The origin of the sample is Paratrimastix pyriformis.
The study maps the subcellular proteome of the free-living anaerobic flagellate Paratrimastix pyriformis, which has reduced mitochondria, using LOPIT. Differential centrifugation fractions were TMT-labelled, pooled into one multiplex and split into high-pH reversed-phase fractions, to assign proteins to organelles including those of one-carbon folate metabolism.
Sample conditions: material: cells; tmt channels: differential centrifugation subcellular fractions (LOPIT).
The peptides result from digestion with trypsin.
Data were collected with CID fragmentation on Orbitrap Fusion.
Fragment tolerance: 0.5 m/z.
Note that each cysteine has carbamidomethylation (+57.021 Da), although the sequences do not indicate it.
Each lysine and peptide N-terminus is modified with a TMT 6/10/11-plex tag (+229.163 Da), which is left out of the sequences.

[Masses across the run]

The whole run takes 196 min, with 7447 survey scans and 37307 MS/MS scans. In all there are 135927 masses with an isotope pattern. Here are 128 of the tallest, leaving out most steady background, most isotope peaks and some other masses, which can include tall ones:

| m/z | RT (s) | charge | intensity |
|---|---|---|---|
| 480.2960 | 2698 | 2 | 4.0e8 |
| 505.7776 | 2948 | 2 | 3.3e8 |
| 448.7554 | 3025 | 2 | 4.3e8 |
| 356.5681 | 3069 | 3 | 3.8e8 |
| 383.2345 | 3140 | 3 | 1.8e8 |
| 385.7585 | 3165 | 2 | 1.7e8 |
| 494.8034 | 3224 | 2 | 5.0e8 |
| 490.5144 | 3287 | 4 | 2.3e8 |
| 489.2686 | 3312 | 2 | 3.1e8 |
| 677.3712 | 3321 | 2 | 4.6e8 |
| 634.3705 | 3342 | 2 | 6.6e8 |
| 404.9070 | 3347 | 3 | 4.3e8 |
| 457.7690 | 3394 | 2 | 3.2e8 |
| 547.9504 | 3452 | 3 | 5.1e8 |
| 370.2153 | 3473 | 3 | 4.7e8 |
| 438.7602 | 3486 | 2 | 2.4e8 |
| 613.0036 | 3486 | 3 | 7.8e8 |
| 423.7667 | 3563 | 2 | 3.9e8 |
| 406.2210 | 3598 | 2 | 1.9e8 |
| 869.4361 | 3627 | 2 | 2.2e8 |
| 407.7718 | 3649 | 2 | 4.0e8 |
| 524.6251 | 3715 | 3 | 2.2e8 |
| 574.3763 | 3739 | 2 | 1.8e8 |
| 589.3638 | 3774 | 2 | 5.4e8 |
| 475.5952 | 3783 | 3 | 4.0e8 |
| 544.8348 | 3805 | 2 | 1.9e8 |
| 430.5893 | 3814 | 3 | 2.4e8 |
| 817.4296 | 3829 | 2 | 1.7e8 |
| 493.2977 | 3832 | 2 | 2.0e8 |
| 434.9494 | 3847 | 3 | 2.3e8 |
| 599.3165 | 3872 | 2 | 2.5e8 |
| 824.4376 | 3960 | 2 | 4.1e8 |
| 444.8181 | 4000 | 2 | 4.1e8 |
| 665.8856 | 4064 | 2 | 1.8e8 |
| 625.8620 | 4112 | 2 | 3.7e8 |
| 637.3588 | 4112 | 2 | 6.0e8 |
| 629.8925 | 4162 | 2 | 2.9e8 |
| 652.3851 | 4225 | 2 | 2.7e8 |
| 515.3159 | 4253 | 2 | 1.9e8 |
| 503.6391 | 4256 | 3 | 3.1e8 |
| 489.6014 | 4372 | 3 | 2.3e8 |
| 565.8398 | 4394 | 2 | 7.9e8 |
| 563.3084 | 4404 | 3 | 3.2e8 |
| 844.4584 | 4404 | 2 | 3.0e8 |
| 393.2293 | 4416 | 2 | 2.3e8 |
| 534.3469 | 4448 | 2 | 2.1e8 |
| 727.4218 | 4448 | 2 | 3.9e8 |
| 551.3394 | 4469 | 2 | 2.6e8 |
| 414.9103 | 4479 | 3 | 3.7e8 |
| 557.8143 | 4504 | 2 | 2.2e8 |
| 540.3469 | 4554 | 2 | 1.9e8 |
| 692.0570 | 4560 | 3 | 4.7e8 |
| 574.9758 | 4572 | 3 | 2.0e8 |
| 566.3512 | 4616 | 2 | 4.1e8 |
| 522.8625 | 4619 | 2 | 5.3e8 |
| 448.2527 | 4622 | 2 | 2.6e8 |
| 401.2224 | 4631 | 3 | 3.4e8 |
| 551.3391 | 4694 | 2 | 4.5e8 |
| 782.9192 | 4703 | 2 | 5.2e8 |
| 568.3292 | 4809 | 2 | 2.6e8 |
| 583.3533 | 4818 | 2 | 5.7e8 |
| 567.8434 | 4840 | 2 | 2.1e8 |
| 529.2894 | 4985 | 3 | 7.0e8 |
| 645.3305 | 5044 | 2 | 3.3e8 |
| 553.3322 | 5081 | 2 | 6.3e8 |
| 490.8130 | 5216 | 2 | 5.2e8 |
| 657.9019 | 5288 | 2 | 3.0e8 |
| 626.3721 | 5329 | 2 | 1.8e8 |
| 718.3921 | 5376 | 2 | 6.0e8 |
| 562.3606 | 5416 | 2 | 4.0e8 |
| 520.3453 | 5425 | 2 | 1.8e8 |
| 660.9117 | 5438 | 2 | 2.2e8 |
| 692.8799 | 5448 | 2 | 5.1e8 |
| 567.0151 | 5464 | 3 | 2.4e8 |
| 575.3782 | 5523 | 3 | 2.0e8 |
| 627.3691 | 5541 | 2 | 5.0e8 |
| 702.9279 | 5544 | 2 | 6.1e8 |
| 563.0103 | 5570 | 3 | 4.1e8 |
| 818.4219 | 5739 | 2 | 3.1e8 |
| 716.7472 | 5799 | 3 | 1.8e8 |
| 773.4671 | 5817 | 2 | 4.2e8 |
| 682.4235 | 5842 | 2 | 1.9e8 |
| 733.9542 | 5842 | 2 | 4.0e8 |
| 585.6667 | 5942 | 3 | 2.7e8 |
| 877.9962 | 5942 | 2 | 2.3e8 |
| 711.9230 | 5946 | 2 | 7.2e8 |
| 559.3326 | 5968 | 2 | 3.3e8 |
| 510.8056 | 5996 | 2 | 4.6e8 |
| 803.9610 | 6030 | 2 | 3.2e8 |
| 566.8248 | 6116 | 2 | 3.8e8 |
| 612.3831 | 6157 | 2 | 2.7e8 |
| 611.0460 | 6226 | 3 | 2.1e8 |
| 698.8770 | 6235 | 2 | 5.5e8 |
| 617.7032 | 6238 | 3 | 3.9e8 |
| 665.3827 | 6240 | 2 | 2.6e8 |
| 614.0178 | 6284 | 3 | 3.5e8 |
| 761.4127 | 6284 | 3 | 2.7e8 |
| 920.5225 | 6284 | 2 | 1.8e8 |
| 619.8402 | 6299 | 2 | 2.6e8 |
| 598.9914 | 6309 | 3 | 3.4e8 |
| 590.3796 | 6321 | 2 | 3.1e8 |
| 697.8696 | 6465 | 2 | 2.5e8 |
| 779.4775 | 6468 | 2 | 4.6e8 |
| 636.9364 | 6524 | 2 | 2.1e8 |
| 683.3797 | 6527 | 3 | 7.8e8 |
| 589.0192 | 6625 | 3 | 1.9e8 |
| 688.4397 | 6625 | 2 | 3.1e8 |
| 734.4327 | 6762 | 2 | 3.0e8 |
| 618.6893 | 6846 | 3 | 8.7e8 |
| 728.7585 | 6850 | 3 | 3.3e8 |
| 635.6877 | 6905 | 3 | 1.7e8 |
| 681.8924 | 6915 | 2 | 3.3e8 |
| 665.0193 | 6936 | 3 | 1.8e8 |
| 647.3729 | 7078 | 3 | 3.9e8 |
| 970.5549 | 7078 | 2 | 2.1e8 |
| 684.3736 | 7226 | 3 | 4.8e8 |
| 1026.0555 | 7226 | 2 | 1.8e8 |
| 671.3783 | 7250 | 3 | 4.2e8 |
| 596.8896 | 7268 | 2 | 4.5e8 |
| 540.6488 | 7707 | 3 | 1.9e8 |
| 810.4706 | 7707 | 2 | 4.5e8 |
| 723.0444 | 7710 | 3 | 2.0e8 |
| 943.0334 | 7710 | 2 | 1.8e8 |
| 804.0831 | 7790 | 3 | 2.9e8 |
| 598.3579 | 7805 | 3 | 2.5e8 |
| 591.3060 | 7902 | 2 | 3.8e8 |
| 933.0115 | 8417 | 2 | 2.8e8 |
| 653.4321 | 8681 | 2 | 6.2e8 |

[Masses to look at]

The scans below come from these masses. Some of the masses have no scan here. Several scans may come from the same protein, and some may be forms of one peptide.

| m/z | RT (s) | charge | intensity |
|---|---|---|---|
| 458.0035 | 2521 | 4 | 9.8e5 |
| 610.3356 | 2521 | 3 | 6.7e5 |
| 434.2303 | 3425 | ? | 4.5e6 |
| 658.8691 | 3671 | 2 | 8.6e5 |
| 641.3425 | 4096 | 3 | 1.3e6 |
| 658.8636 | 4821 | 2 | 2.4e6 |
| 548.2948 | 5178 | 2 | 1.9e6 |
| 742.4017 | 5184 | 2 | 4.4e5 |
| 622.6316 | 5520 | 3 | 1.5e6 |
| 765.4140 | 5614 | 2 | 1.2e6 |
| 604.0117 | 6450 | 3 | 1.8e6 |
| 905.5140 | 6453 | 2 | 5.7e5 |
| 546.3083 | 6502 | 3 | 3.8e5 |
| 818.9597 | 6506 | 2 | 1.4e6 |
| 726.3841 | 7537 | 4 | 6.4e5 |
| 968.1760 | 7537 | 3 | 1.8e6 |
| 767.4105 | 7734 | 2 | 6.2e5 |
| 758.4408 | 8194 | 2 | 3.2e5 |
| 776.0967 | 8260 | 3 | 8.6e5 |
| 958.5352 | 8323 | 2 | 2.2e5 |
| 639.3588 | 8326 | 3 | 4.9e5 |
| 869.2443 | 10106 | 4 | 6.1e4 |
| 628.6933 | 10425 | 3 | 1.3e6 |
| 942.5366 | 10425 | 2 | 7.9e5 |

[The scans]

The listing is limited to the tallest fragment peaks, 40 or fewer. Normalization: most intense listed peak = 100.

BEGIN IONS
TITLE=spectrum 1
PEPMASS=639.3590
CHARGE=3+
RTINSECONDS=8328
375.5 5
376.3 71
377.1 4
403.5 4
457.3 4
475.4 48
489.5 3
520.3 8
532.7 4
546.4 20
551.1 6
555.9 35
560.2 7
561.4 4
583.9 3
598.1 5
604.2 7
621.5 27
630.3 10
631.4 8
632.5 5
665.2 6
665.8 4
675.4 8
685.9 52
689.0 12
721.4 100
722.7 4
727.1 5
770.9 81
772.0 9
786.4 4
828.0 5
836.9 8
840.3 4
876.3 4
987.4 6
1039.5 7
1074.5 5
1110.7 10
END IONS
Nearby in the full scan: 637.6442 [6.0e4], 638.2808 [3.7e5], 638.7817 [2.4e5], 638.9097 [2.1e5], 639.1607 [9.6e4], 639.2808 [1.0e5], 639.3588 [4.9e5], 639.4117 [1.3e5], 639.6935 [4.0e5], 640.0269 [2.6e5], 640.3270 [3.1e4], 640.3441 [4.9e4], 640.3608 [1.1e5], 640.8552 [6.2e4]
Suggested sequence: LYQIEYAMEAVK
Probability: 99%
Protein: Proteasome subunit alpha type (PAPYR_5725, A0ABQ8UI99)
What each peak is:
721.4: b10++
770.9: b11++
376.3: y1
685.9: b9++
475.4: y2
555.9: b7++
621.5: b8++
546.4: y3
1110.7: b7
675.4: y4
520.3: b6++
1039.5: b6
377.1: y1 isotope
876.3: b5

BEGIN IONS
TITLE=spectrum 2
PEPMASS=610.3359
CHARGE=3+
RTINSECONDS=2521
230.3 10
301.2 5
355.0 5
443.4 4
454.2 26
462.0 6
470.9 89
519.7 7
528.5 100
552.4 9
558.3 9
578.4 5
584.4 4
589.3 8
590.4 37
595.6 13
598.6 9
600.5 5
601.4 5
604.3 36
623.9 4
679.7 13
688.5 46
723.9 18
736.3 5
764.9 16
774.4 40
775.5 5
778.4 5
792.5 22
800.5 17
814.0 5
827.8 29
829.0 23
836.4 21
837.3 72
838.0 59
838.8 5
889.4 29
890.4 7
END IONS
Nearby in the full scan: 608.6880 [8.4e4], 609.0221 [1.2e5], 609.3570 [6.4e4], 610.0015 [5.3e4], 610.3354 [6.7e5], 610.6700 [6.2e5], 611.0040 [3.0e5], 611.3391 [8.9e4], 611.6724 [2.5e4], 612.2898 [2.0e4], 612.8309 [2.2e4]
Suggested sequence: AGISTDDKEAHAR
Probability: 99%
Protein: SNW/SKI-interacting protein A (PAPYR_106, A0ABQ8UUV9)
What each peak is:
528.5: y7++
470.9: y6++
688.5: b9++
774.4: b6
604.3: p-H2O+++
889.4: b7
827.8: b12++
454.2: y4
792.5: b11++
723.9: b10++
764.9: y12++
558.3: b4
552.4: b12+++
890.4: b7 isotope
736.3: y11++
775.5: b6 isotope
301.2: b1
443.4: a3
623.9: b8++

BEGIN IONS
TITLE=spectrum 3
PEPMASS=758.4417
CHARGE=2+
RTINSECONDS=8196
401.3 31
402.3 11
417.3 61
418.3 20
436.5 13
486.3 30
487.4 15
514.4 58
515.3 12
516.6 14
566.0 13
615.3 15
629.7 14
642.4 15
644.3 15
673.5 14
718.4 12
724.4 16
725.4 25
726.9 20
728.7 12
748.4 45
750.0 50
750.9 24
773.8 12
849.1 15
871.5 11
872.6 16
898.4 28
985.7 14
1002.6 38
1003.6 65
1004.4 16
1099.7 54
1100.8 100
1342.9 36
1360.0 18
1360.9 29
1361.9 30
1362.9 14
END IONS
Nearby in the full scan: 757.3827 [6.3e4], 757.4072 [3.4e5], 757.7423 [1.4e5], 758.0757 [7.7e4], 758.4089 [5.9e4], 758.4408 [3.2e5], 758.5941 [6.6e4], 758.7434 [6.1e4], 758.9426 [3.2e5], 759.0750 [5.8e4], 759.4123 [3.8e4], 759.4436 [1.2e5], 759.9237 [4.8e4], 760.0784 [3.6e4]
Suggested sequence: GNLPIFLDLER
Probability: 99%
Protein: Methyltransferase FkbM domain-containing protein (PAPYR_5909, A0ABQ8ULJ6)
What each peak is:
417.3: y3
514.4: b3
1099.7: b8
1002.6: y8
401.3: b2
486.3: a3
418.3: y3 isotope
724.4: b5
615.3: y10++
515.3: b3 isotope
402.3: b2 isotope
871.5: b6

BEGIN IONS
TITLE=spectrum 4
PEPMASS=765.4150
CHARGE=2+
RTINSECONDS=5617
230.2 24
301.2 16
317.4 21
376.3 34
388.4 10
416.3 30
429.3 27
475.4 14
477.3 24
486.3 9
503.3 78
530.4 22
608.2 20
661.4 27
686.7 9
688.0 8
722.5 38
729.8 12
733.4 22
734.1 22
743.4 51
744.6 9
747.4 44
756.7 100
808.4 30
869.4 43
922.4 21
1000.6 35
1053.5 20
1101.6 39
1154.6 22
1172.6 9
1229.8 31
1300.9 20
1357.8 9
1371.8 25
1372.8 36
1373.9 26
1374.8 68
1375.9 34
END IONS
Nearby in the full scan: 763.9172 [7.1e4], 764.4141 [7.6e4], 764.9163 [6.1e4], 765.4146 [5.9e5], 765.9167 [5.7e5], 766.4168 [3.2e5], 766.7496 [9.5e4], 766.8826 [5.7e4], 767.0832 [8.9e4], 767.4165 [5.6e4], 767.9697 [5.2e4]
Suggested sequence: AQTMFNMTK
Probability: 99%
Protein: Xanthine dehydrogenase (PAPYR_3035, A0ABQ8USU5)
What each peak is:
756.7: p-H2O++
869.4: y5
1101.6: y7
722.5: y4
1000.6: y6
376.3: y1
1229.8: y8
808.4: b5
429.3: b2
661.4: b4
477.3: y2
1154.6: b8
530.4: b3
922.4: b6
1053.5: b7
301.2: b1

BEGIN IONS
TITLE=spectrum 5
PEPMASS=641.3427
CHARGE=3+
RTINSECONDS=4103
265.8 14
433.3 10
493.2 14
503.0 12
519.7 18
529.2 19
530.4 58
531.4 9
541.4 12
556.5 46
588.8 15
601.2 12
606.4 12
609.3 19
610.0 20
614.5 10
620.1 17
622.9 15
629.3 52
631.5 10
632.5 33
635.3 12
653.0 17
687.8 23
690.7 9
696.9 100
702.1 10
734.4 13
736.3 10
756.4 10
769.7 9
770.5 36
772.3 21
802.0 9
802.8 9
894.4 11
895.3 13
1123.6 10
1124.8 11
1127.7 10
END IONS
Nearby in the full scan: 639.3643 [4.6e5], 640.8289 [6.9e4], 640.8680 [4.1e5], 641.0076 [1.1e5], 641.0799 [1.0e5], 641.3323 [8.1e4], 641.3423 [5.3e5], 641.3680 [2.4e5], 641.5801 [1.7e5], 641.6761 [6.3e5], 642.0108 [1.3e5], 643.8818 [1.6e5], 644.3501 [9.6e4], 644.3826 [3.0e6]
Suggested sequence: SIGSSPTSETDTPGK
Probability: 60%
Also possible: other 40%
Protein: Uncharacterized protein (PAPYR_7266, A0ABQ8UIT2), if the peptide is right
What each peak is:
696.9: b12++
530.4: y3
687.8: b12-H2O++
588.8: b10++
265.8: y3++
635.3: p-H2O+++
433.3: y2
631.5: y4 or y10++
531.4: y3 isotope

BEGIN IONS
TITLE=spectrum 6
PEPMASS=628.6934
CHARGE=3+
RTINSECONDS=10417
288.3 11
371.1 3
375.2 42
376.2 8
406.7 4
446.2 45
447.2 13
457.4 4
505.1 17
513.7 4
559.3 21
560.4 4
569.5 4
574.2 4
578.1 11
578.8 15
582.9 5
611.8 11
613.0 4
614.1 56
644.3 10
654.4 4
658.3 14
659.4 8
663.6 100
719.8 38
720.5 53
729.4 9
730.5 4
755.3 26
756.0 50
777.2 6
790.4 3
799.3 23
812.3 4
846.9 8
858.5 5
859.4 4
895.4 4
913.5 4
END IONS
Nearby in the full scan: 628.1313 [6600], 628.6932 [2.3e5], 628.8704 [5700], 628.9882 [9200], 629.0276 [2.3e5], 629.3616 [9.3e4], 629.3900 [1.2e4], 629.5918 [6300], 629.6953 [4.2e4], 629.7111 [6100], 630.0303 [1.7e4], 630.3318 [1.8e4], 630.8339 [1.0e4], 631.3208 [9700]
Suggested sequence: DLADPATLEAVLASLR
Probability: 99%
Protein: Xanthine dehydrogenase (PAPYR_3035, A0ABQ8USU5)
What each peak is:
663.6: b11++
614.1: b10++
446.2: y4
375.2: y3
719.8: b12++
755.3: b13++
799.3: b14++
559.3: y5
578.8: b9++
658.3: y6
447.2: y4 isotope
288.3: y2
644.3: b4
729.4: y7
846.9: b15-H2O++ or b15-NH3++
376.2: y3 isotope
858.5: y8
895.4: b7-H2O
513.7: b8++
812.3: b6
913.5: b7
569.5: b9-H2O++
654.4: b11-H2O++
560.4: y5 isotope
730.5: y7 isotope

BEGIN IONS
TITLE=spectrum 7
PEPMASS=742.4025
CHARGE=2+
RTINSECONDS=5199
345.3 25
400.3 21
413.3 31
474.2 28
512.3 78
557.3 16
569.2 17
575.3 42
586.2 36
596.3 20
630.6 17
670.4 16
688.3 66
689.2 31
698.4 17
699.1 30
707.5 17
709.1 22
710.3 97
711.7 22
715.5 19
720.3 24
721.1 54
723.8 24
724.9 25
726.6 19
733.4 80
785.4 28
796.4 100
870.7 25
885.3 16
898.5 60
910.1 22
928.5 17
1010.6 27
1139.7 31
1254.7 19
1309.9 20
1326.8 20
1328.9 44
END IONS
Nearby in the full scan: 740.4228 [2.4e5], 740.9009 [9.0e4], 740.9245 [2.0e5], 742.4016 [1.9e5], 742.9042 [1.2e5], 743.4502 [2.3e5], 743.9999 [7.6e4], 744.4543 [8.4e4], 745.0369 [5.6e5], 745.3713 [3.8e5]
Suggested sequence: DETLPLPGQER
Probability: 98%
Protein: FYVE-type domain-containing protein (PAPYR_6498, A0ABQ8UFA3)
What each peak is:
796.4: y7
733.4: p-H2O++
688.3: b4
898.5: b6
575.3: b3
586.2: y5
689.2: b4 isotope
1139.7: y10
785.4: b5
474.2: b2
1010.6: y9
345.3: b1
569.2: y5-NH3
670.4: b4-H2O
557.3: b3-H2O

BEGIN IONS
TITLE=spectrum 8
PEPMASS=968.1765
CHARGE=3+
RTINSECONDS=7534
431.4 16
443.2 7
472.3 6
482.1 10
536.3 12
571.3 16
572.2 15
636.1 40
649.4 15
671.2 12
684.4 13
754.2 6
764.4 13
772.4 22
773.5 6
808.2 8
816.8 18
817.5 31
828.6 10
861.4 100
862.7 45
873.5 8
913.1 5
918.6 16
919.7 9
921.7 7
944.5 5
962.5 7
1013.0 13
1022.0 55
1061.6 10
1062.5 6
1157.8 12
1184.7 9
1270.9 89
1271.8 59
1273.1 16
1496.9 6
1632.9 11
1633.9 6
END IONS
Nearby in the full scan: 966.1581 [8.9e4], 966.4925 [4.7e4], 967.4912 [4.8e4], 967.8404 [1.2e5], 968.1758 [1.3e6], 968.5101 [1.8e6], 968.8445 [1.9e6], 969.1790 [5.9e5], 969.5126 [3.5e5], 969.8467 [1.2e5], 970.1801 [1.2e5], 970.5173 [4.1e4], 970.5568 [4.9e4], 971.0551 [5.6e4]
Suggested sequence: EIVLGSSQNLPETDEVTPDLCK
Probability: 99%
Protein: Xanthine dehydrogenase (PAPYR_3035, A0ABQ8USU5)
What each peak is:
861.4: y5
1270.9: b10
1271.8: b10 isotope
1022.0: b17++
636.1: b10++
816.8: y12++
431.4: y5++
1273.1: y21++
571.3: b3
649.4: y3
764.4: y4
1013.0: b17-H2O++ or b17-NH3++
684.4: b4
1157.8: y19-H2O++ or b9
536.3: y2
1632.9: y12
1061.6: y7
482.1: y6++
873.5: y13++
962.5: y6
1633.9: y12 isotope
472.3: b2
1062.5: y7 isotope
1496.9: b12
944.5: y6-H2O

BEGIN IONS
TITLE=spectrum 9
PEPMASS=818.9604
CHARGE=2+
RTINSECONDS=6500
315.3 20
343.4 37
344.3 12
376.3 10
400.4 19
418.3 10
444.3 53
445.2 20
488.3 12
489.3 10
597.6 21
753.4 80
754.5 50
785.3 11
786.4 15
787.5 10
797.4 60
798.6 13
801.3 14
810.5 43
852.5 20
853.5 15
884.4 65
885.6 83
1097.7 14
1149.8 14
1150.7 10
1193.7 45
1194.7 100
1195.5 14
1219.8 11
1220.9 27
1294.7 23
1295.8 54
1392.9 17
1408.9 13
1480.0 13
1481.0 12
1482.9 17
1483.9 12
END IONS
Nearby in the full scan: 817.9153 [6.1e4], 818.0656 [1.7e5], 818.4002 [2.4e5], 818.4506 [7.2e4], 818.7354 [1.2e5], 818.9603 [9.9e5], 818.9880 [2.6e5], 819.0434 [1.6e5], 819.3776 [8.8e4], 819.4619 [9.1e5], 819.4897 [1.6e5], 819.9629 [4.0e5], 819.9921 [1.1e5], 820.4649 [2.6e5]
Suggested sequence: ITPPDVPAELEAR
Probability: 99%
Protein: Xanthine dehydrogenase (PAPYR_3035, A0ABQ8USU5)
What each peak is:
753.4: b5
884.4: y8
444.3: b2
754.5: b5 isotope
1193.7: y11
343.4: b1
1294.7: y12
597.6: y11++
852.5: b6
445.2: b2 isotope
315.3: a1
1149.8: b9
488.3: y4
785.3: y7
1150.7: b9 isotope

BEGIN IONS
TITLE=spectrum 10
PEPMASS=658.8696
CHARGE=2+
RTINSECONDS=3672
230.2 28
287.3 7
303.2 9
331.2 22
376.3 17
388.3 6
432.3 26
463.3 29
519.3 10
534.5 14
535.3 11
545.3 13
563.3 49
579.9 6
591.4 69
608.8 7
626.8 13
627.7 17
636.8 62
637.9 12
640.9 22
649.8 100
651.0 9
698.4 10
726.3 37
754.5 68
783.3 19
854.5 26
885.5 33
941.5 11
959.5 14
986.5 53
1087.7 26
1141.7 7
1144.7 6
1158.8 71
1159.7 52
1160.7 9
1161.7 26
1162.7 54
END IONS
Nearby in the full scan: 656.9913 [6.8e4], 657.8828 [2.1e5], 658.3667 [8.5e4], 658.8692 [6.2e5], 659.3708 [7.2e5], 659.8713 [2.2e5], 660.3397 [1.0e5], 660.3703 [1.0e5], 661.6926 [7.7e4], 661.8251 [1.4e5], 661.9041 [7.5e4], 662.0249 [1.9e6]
Suggested sequence: TTMYGASK
Probability: 99%
Protein: Short-chain dehydrogenase (PAPYR_2070, A0ABQ8UQR6)
What each peak is:
649.8: p-H2O++
591.4: y4
754.5: y5
986.5: y7
563.3: b3
726.3: b4
885.5: y6
463.3: y2
854.5: b6
432.3: b2
331.2: b1
376.3: y1
534.5: y3
545.3: b3-H2O
941.5: b7
698.4: a4
303.2: a1
287.3: y4-H2O++

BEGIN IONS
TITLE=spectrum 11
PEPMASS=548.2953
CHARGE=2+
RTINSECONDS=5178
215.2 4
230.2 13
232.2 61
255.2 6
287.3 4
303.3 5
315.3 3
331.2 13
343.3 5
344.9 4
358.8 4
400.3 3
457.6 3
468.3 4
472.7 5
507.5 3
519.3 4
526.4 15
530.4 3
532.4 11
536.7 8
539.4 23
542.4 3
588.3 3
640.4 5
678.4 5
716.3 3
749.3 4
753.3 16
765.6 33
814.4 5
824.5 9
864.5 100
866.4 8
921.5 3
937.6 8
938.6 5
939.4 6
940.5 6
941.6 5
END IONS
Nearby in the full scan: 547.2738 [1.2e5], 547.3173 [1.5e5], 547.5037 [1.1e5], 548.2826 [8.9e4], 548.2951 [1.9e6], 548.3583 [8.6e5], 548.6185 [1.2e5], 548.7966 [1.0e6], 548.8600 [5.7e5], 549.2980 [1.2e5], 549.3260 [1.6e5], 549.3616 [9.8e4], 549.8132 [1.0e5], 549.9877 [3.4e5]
Suggested sequence: IGFMADGR
Probability: 99%
Protein: Xanthine dehydrogenase (PAPYR_3035, A0ABQ8USU5)
What each peak is:
864.5: b6
232.2: y2
539.4: p-H2O++
753.3: y7
343.3: b1
519.3: a3
215.2: y2-NH3
749.3: b5
921.5: b7
530.4: b3-NH3
315.3: a1

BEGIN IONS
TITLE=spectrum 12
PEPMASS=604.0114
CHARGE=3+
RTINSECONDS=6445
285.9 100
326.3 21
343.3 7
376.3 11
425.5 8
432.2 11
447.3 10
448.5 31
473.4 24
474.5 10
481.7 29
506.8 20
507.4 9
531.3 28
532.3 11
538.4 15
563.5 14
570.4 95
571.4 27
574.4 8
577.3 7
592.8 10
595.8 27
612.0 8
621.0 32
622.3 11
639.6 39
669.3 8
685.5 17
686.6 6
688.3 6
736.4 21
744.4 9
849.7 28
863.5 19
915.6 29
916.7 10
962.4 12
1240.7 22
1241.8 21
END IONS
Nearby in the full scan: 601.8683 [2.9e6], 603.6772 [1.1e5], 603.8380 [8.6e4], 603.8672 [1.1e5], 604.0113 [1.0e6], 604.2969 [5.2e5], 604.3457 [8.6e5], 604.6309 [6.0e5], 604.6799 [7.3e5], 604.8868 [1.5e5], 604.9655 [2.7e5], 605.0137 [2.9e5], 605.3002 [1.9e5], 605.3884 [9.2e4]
Suggested sequence: MVAAPTDPLDPPK
Probability: 99%
Protein: SNW/SKI-interacting protein A (PAPYR_106, A0ABQ8UUV9)
What each peak is:
285.9: y3++
570.4: y3
621.0: b10++
448.5: y6++
915.6: b7
531.3: b3
571.4: y3 isotope
595.8: y9-H2O++
473.4: y2
1240.7: b10
1241.8: b10 isotope
506.8: b8++
685.5: y4
563.5: b9++
376.3: y1
432.2: a2
532.3: b3 isotope
916.7: b7 isotope
474.5: y2 isotope
612.0: b10-H2O++
574.4: a4
669.3: b11++
343.3: y4++
686.6: y4 isotope

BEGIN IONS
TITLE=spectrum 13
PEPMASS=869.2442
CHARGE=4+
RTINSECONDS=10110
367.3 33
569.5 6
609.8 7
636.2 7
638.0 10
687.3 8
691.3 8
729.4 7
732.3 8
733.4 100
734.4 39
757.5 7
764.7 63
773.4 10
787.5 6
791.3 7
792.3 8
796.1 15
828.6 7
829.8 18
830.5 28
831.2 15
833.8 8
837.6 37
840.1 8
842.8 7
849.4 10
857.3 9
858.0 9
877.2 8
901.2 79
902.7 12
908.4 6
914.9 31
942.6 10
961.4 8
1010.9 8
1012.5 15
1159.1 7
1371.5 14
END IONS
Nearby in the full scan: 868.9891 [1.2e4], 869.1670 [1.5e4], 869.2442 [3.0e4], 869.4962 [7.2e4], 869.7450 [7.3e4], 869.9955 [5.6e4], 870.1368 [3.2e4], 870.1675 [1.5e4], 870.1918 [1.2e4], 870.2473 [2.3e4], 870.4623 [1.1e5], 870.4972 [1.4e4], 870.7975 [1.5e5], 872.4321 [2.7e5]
Suggested sequence: LPPALAGPSAIGVTALAACPQEALELPPYK
Probability: 60%
Also possible: other 40%
Protein: FYVE-type domain-containing protein (PAPYR_6498, A0ABQ8UFA3), if the peptide is right
What each peak is:
733.4: y4
901.2: b18++
764.7: b15-H2O++
734.4: y4 isotope
837.6: y12++
367.3: y4++
830.5: b16++
831.2: b7-H2O
1371.5: b26++
773.4: b15++
638.0: b12++
849.4: b7
792.3: b6
636.2: y3
757.5: y11++
908.4: y14++

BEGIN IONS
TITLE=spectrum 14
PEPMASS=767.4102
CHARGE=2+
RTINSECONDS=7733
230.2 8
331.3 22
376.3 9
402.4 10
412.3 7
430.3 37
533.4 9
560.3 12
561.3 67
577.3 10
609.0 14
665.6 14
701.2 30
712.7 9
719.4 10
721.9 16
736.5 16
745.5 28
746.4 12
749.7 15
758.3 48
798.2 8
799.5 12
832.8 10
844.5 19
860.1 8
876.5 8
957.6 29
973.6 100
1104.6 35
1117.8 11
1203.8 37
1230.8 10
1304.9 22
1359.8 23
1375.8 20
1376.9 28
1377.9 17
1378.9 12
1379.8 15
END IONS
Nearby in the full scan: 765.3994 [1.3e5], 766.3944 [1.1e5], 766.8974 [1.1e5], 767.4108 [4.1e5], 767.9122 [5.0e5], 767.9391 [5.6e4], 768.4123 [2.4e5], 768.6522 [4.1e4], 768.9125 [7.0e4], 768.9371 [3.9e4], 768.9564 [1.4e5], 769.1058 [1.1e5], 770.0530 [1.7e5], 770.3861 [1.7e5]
Suggested sequence: TVMPWLCLER
Probability: 99%
Protein: GH18 domain-containing protein (PAPYR_2933, A0ABQ8UNF1)
What each peak is:
973.6: y7
561.3: b3
758.3: p-H2O++
1203.8: y9
430.3: b2
1104.6: y8
957.6: b6
1359.8: b9
331.3: b1
844.5: b5
560.3: y4-NH3
1230.8: b8
402.4: a2
577.3: y4
533.4: a3
876.5: y6
412.3: b2-H2O

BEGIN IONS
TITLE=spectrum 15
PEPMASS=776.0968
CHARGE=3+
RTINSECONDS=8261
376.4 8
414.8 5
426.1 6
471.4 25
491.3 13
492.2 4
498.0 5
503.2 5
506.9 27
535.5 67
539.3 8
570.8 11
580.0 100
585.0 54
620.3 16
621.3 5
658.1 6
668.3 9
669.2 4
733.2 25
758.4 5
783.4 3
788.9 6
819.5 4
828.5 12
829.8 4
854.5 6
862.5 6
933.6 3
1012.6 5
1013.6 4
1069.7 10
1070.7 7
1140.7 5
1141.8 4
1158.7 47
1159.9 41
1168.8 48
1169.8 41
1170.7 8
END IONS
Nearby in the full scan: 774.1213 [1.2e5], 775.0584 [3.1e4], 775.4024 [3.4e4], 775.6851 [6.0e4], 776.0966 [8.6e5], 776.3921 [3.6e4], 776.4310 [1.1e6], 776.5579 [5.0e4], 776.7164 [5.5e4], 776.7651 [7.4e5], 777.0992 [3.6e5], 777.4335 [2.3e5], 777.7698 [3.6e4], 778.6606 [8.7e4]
Suggested sequence: CLPIDLAGVPQAELEDK
Probability: 99%
Protein: Short-chain dehydrogenase (PAPYR_2070, A0ABQ8UQR6)
What each peak is:
580.0: y8++
535.5: b8++
585.0: b9++
1168.8: b9
1158.7: y8
1169.8: b9 isotope
1159.9: y8 isotope
506.9: b7++
471.4: b6++
733.2: b12++
620.3: y3
491.3: y2
828.5: b5
570.8: y8-H2O++
1069.7: b8
376.4: y1
1070.7: b8 isotope
658.1: y10++
862.5: y5
621.3: y3 isotope
503.2: b2
1012.6: b7
492.2: y2 isotope
1013.6: b7 isotope
933.6: y6

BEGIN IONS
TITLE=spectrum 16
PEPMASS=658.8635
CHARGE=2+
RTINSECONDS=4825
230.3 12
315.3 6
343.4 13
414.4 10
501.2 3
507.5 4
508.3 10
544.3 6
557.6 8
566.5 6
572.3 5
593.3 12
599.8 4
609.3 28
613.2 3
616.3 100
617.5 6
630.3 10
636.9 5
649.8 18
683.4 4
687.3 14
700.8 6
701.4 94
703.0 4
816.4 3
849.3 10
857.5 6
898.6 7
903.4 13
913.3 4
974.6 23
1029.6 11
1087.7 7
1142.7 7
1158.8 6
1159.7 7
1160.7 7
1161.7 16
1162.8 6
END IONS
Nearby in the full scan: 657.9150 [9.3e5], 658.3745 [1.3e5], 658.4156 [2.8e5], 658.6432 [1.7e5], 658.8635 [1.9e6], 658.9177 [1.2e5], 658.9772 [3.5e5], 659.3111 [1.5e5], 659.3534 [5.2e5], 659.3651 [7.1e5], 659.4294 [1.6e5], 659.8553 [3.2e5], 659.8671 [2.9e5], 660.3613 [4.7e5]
Suggested sequence: LASDAPGGMIR
Probability: 99%
Protein: Xanthine dehydrogenase (PAPYR_3035, A0ABQ8USU5)
What each peak is:
616.3: b4
701.4: y7
974.6: y10
649.8: p-H2O++
687.3: b5
343.4: b1
903.4: y9
1029.6: b9
630.3: y6
414.4: b2
1142.7: b10
898.6: b8
315.3: a1
617.5: b4 isotope
683.4: y7-H2O
613.2: y6-NH3
816.4: y8
501.2: b3

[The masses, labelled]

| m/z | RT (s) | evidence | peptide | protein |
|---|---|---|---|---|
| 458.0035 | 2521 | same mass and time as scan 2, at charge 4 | AGISTDDKEAHAR | SNW/SKI-interacting protein A (A0ABQ8UUV9) |
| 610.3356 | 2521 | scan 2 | AGISTDDKEAHAR | SNW/SKI-interacting protein A (A0ABQ8UUV9) |
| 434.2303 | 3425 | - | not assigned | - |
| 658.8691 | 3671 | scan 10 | TTMYGASK | Short-chain dehydrogenase (A0ABQ8UQR6) |
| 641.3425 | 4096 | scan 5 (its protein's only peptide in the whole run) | SIGSSPTSETDTPGK (uncertain) | Uncharacterized protein (A0ABQ8UIT2), if the peptide is right (rests on one peptide) |
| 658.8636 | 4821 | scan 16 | LASDAPGGMIR | Xanthine dehydrogenase (A0ABQ8USU5) |
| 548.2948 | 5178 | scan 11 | IGFMADGR | Xanthine dehydrogenase (A0ABQ8USU5) |
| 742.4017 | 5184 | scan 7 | DETLPLPGQER | FYVE-type domain-containing protein (A0ABQ8UFA3) |
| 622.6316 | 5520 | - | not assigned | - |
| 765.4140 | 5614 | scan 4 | AQTMFNMTK | Xanthine dehydrogenase (A0ABQ8USU5) |
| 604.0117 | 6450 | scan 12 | MVAAPTDPLDPPK | SNW/SKI-interacting protein A (A0ABQ8UUV9) |
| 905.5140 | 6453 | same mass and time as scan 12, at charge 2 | MVAAPTDPLDPPK | SNW/SKI-interacting protein A (A0ABQ8UUV9) |
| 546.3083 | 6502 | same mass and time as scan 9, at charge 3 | ITPPDVPAELEAR | Xanthine dehydrogenase (A0ABQ8USU5) |
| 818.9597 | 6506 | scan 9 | ITPPDVPAELEAR | Xanthine dehydrogenase (A0ABQ8USU5) |
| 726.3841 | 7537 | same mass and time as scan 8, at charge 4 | EIVLGSSQNLPETDEVTPDLCK | Xanthine dehydrogenase (A0ABQ8USU5) |
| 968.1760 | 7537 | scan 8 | EIVLGSSQNLPETDEVTPDLCK | Xanthine dehydrogenase (A0ABQ8USU5) |
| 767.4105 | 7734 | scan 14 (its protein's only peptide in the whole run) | TVMPWLCLER | GH18 domain-containing protein (A0ABQ8UNF1) (rests on one peptide) |
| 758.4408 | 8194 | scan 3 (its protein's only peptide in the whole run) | GNLPIFLDLER | Methyltransferase FkbM domain-containing protein (A0ABQ8ULJ6) (rests on one peptide) |
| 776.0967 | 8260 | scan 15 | CLPIDLAGVPQAELEDK | Short-chain dehydrogenase (A0ABQ8UQR6) |
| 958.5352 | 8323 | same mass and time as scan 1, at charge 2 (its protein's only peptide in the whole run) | LYQIEYAMEAVK | Proteasome subunit alpha type (A0ABQ8UI99) (rests on one peptide) |
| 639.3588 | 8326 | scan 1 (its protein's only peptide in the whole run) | LYQIEYAMEAVK | Proteasome subunit alpha type (A0ABQ8UI99) (rests on one peptide) |
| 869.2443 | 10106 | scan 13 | LPPALAGPSAIGVTALAACPQEALELPPYK (uncertain) | FYVE-type domain-containing protein (A0ABQ8UFA3), if the peptide is right |
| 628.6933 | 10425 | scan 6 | DLADPATLEAVLASLR | Xanthine dehydrogenase (A0ABQ8USU5) |
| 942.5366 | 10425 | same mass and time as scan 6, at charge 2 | DLADPATLEAVLASLR | Xanthine dehydrogenase (A0ABQ8USU5) |

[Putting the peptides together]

- Scans 2 and 12: 2 peptides of SNW/SKI-interacting protein A (PAPYR_106, A0ABQ8UUV9). These scans cover residues 144-156 and 307-319 of its 473 residues.
- Scans 4, 6, 8, 9, 11 and 16: 6 peptides of Xanthine dehydrogenase (PAPYR_3035, A0ABQ8USU5). These scans cover residues 166-187, 194-206, 316-324, 482-497, 502-512 and 851-858 of its 1432 residues.
- Scans 10 and 15: 2 peptides of Short-chain dehydrogenase (PAPYR_2070, A0ABQ8UQR6). These scans cover residues 96-112 and 196-203 of its 329 residues.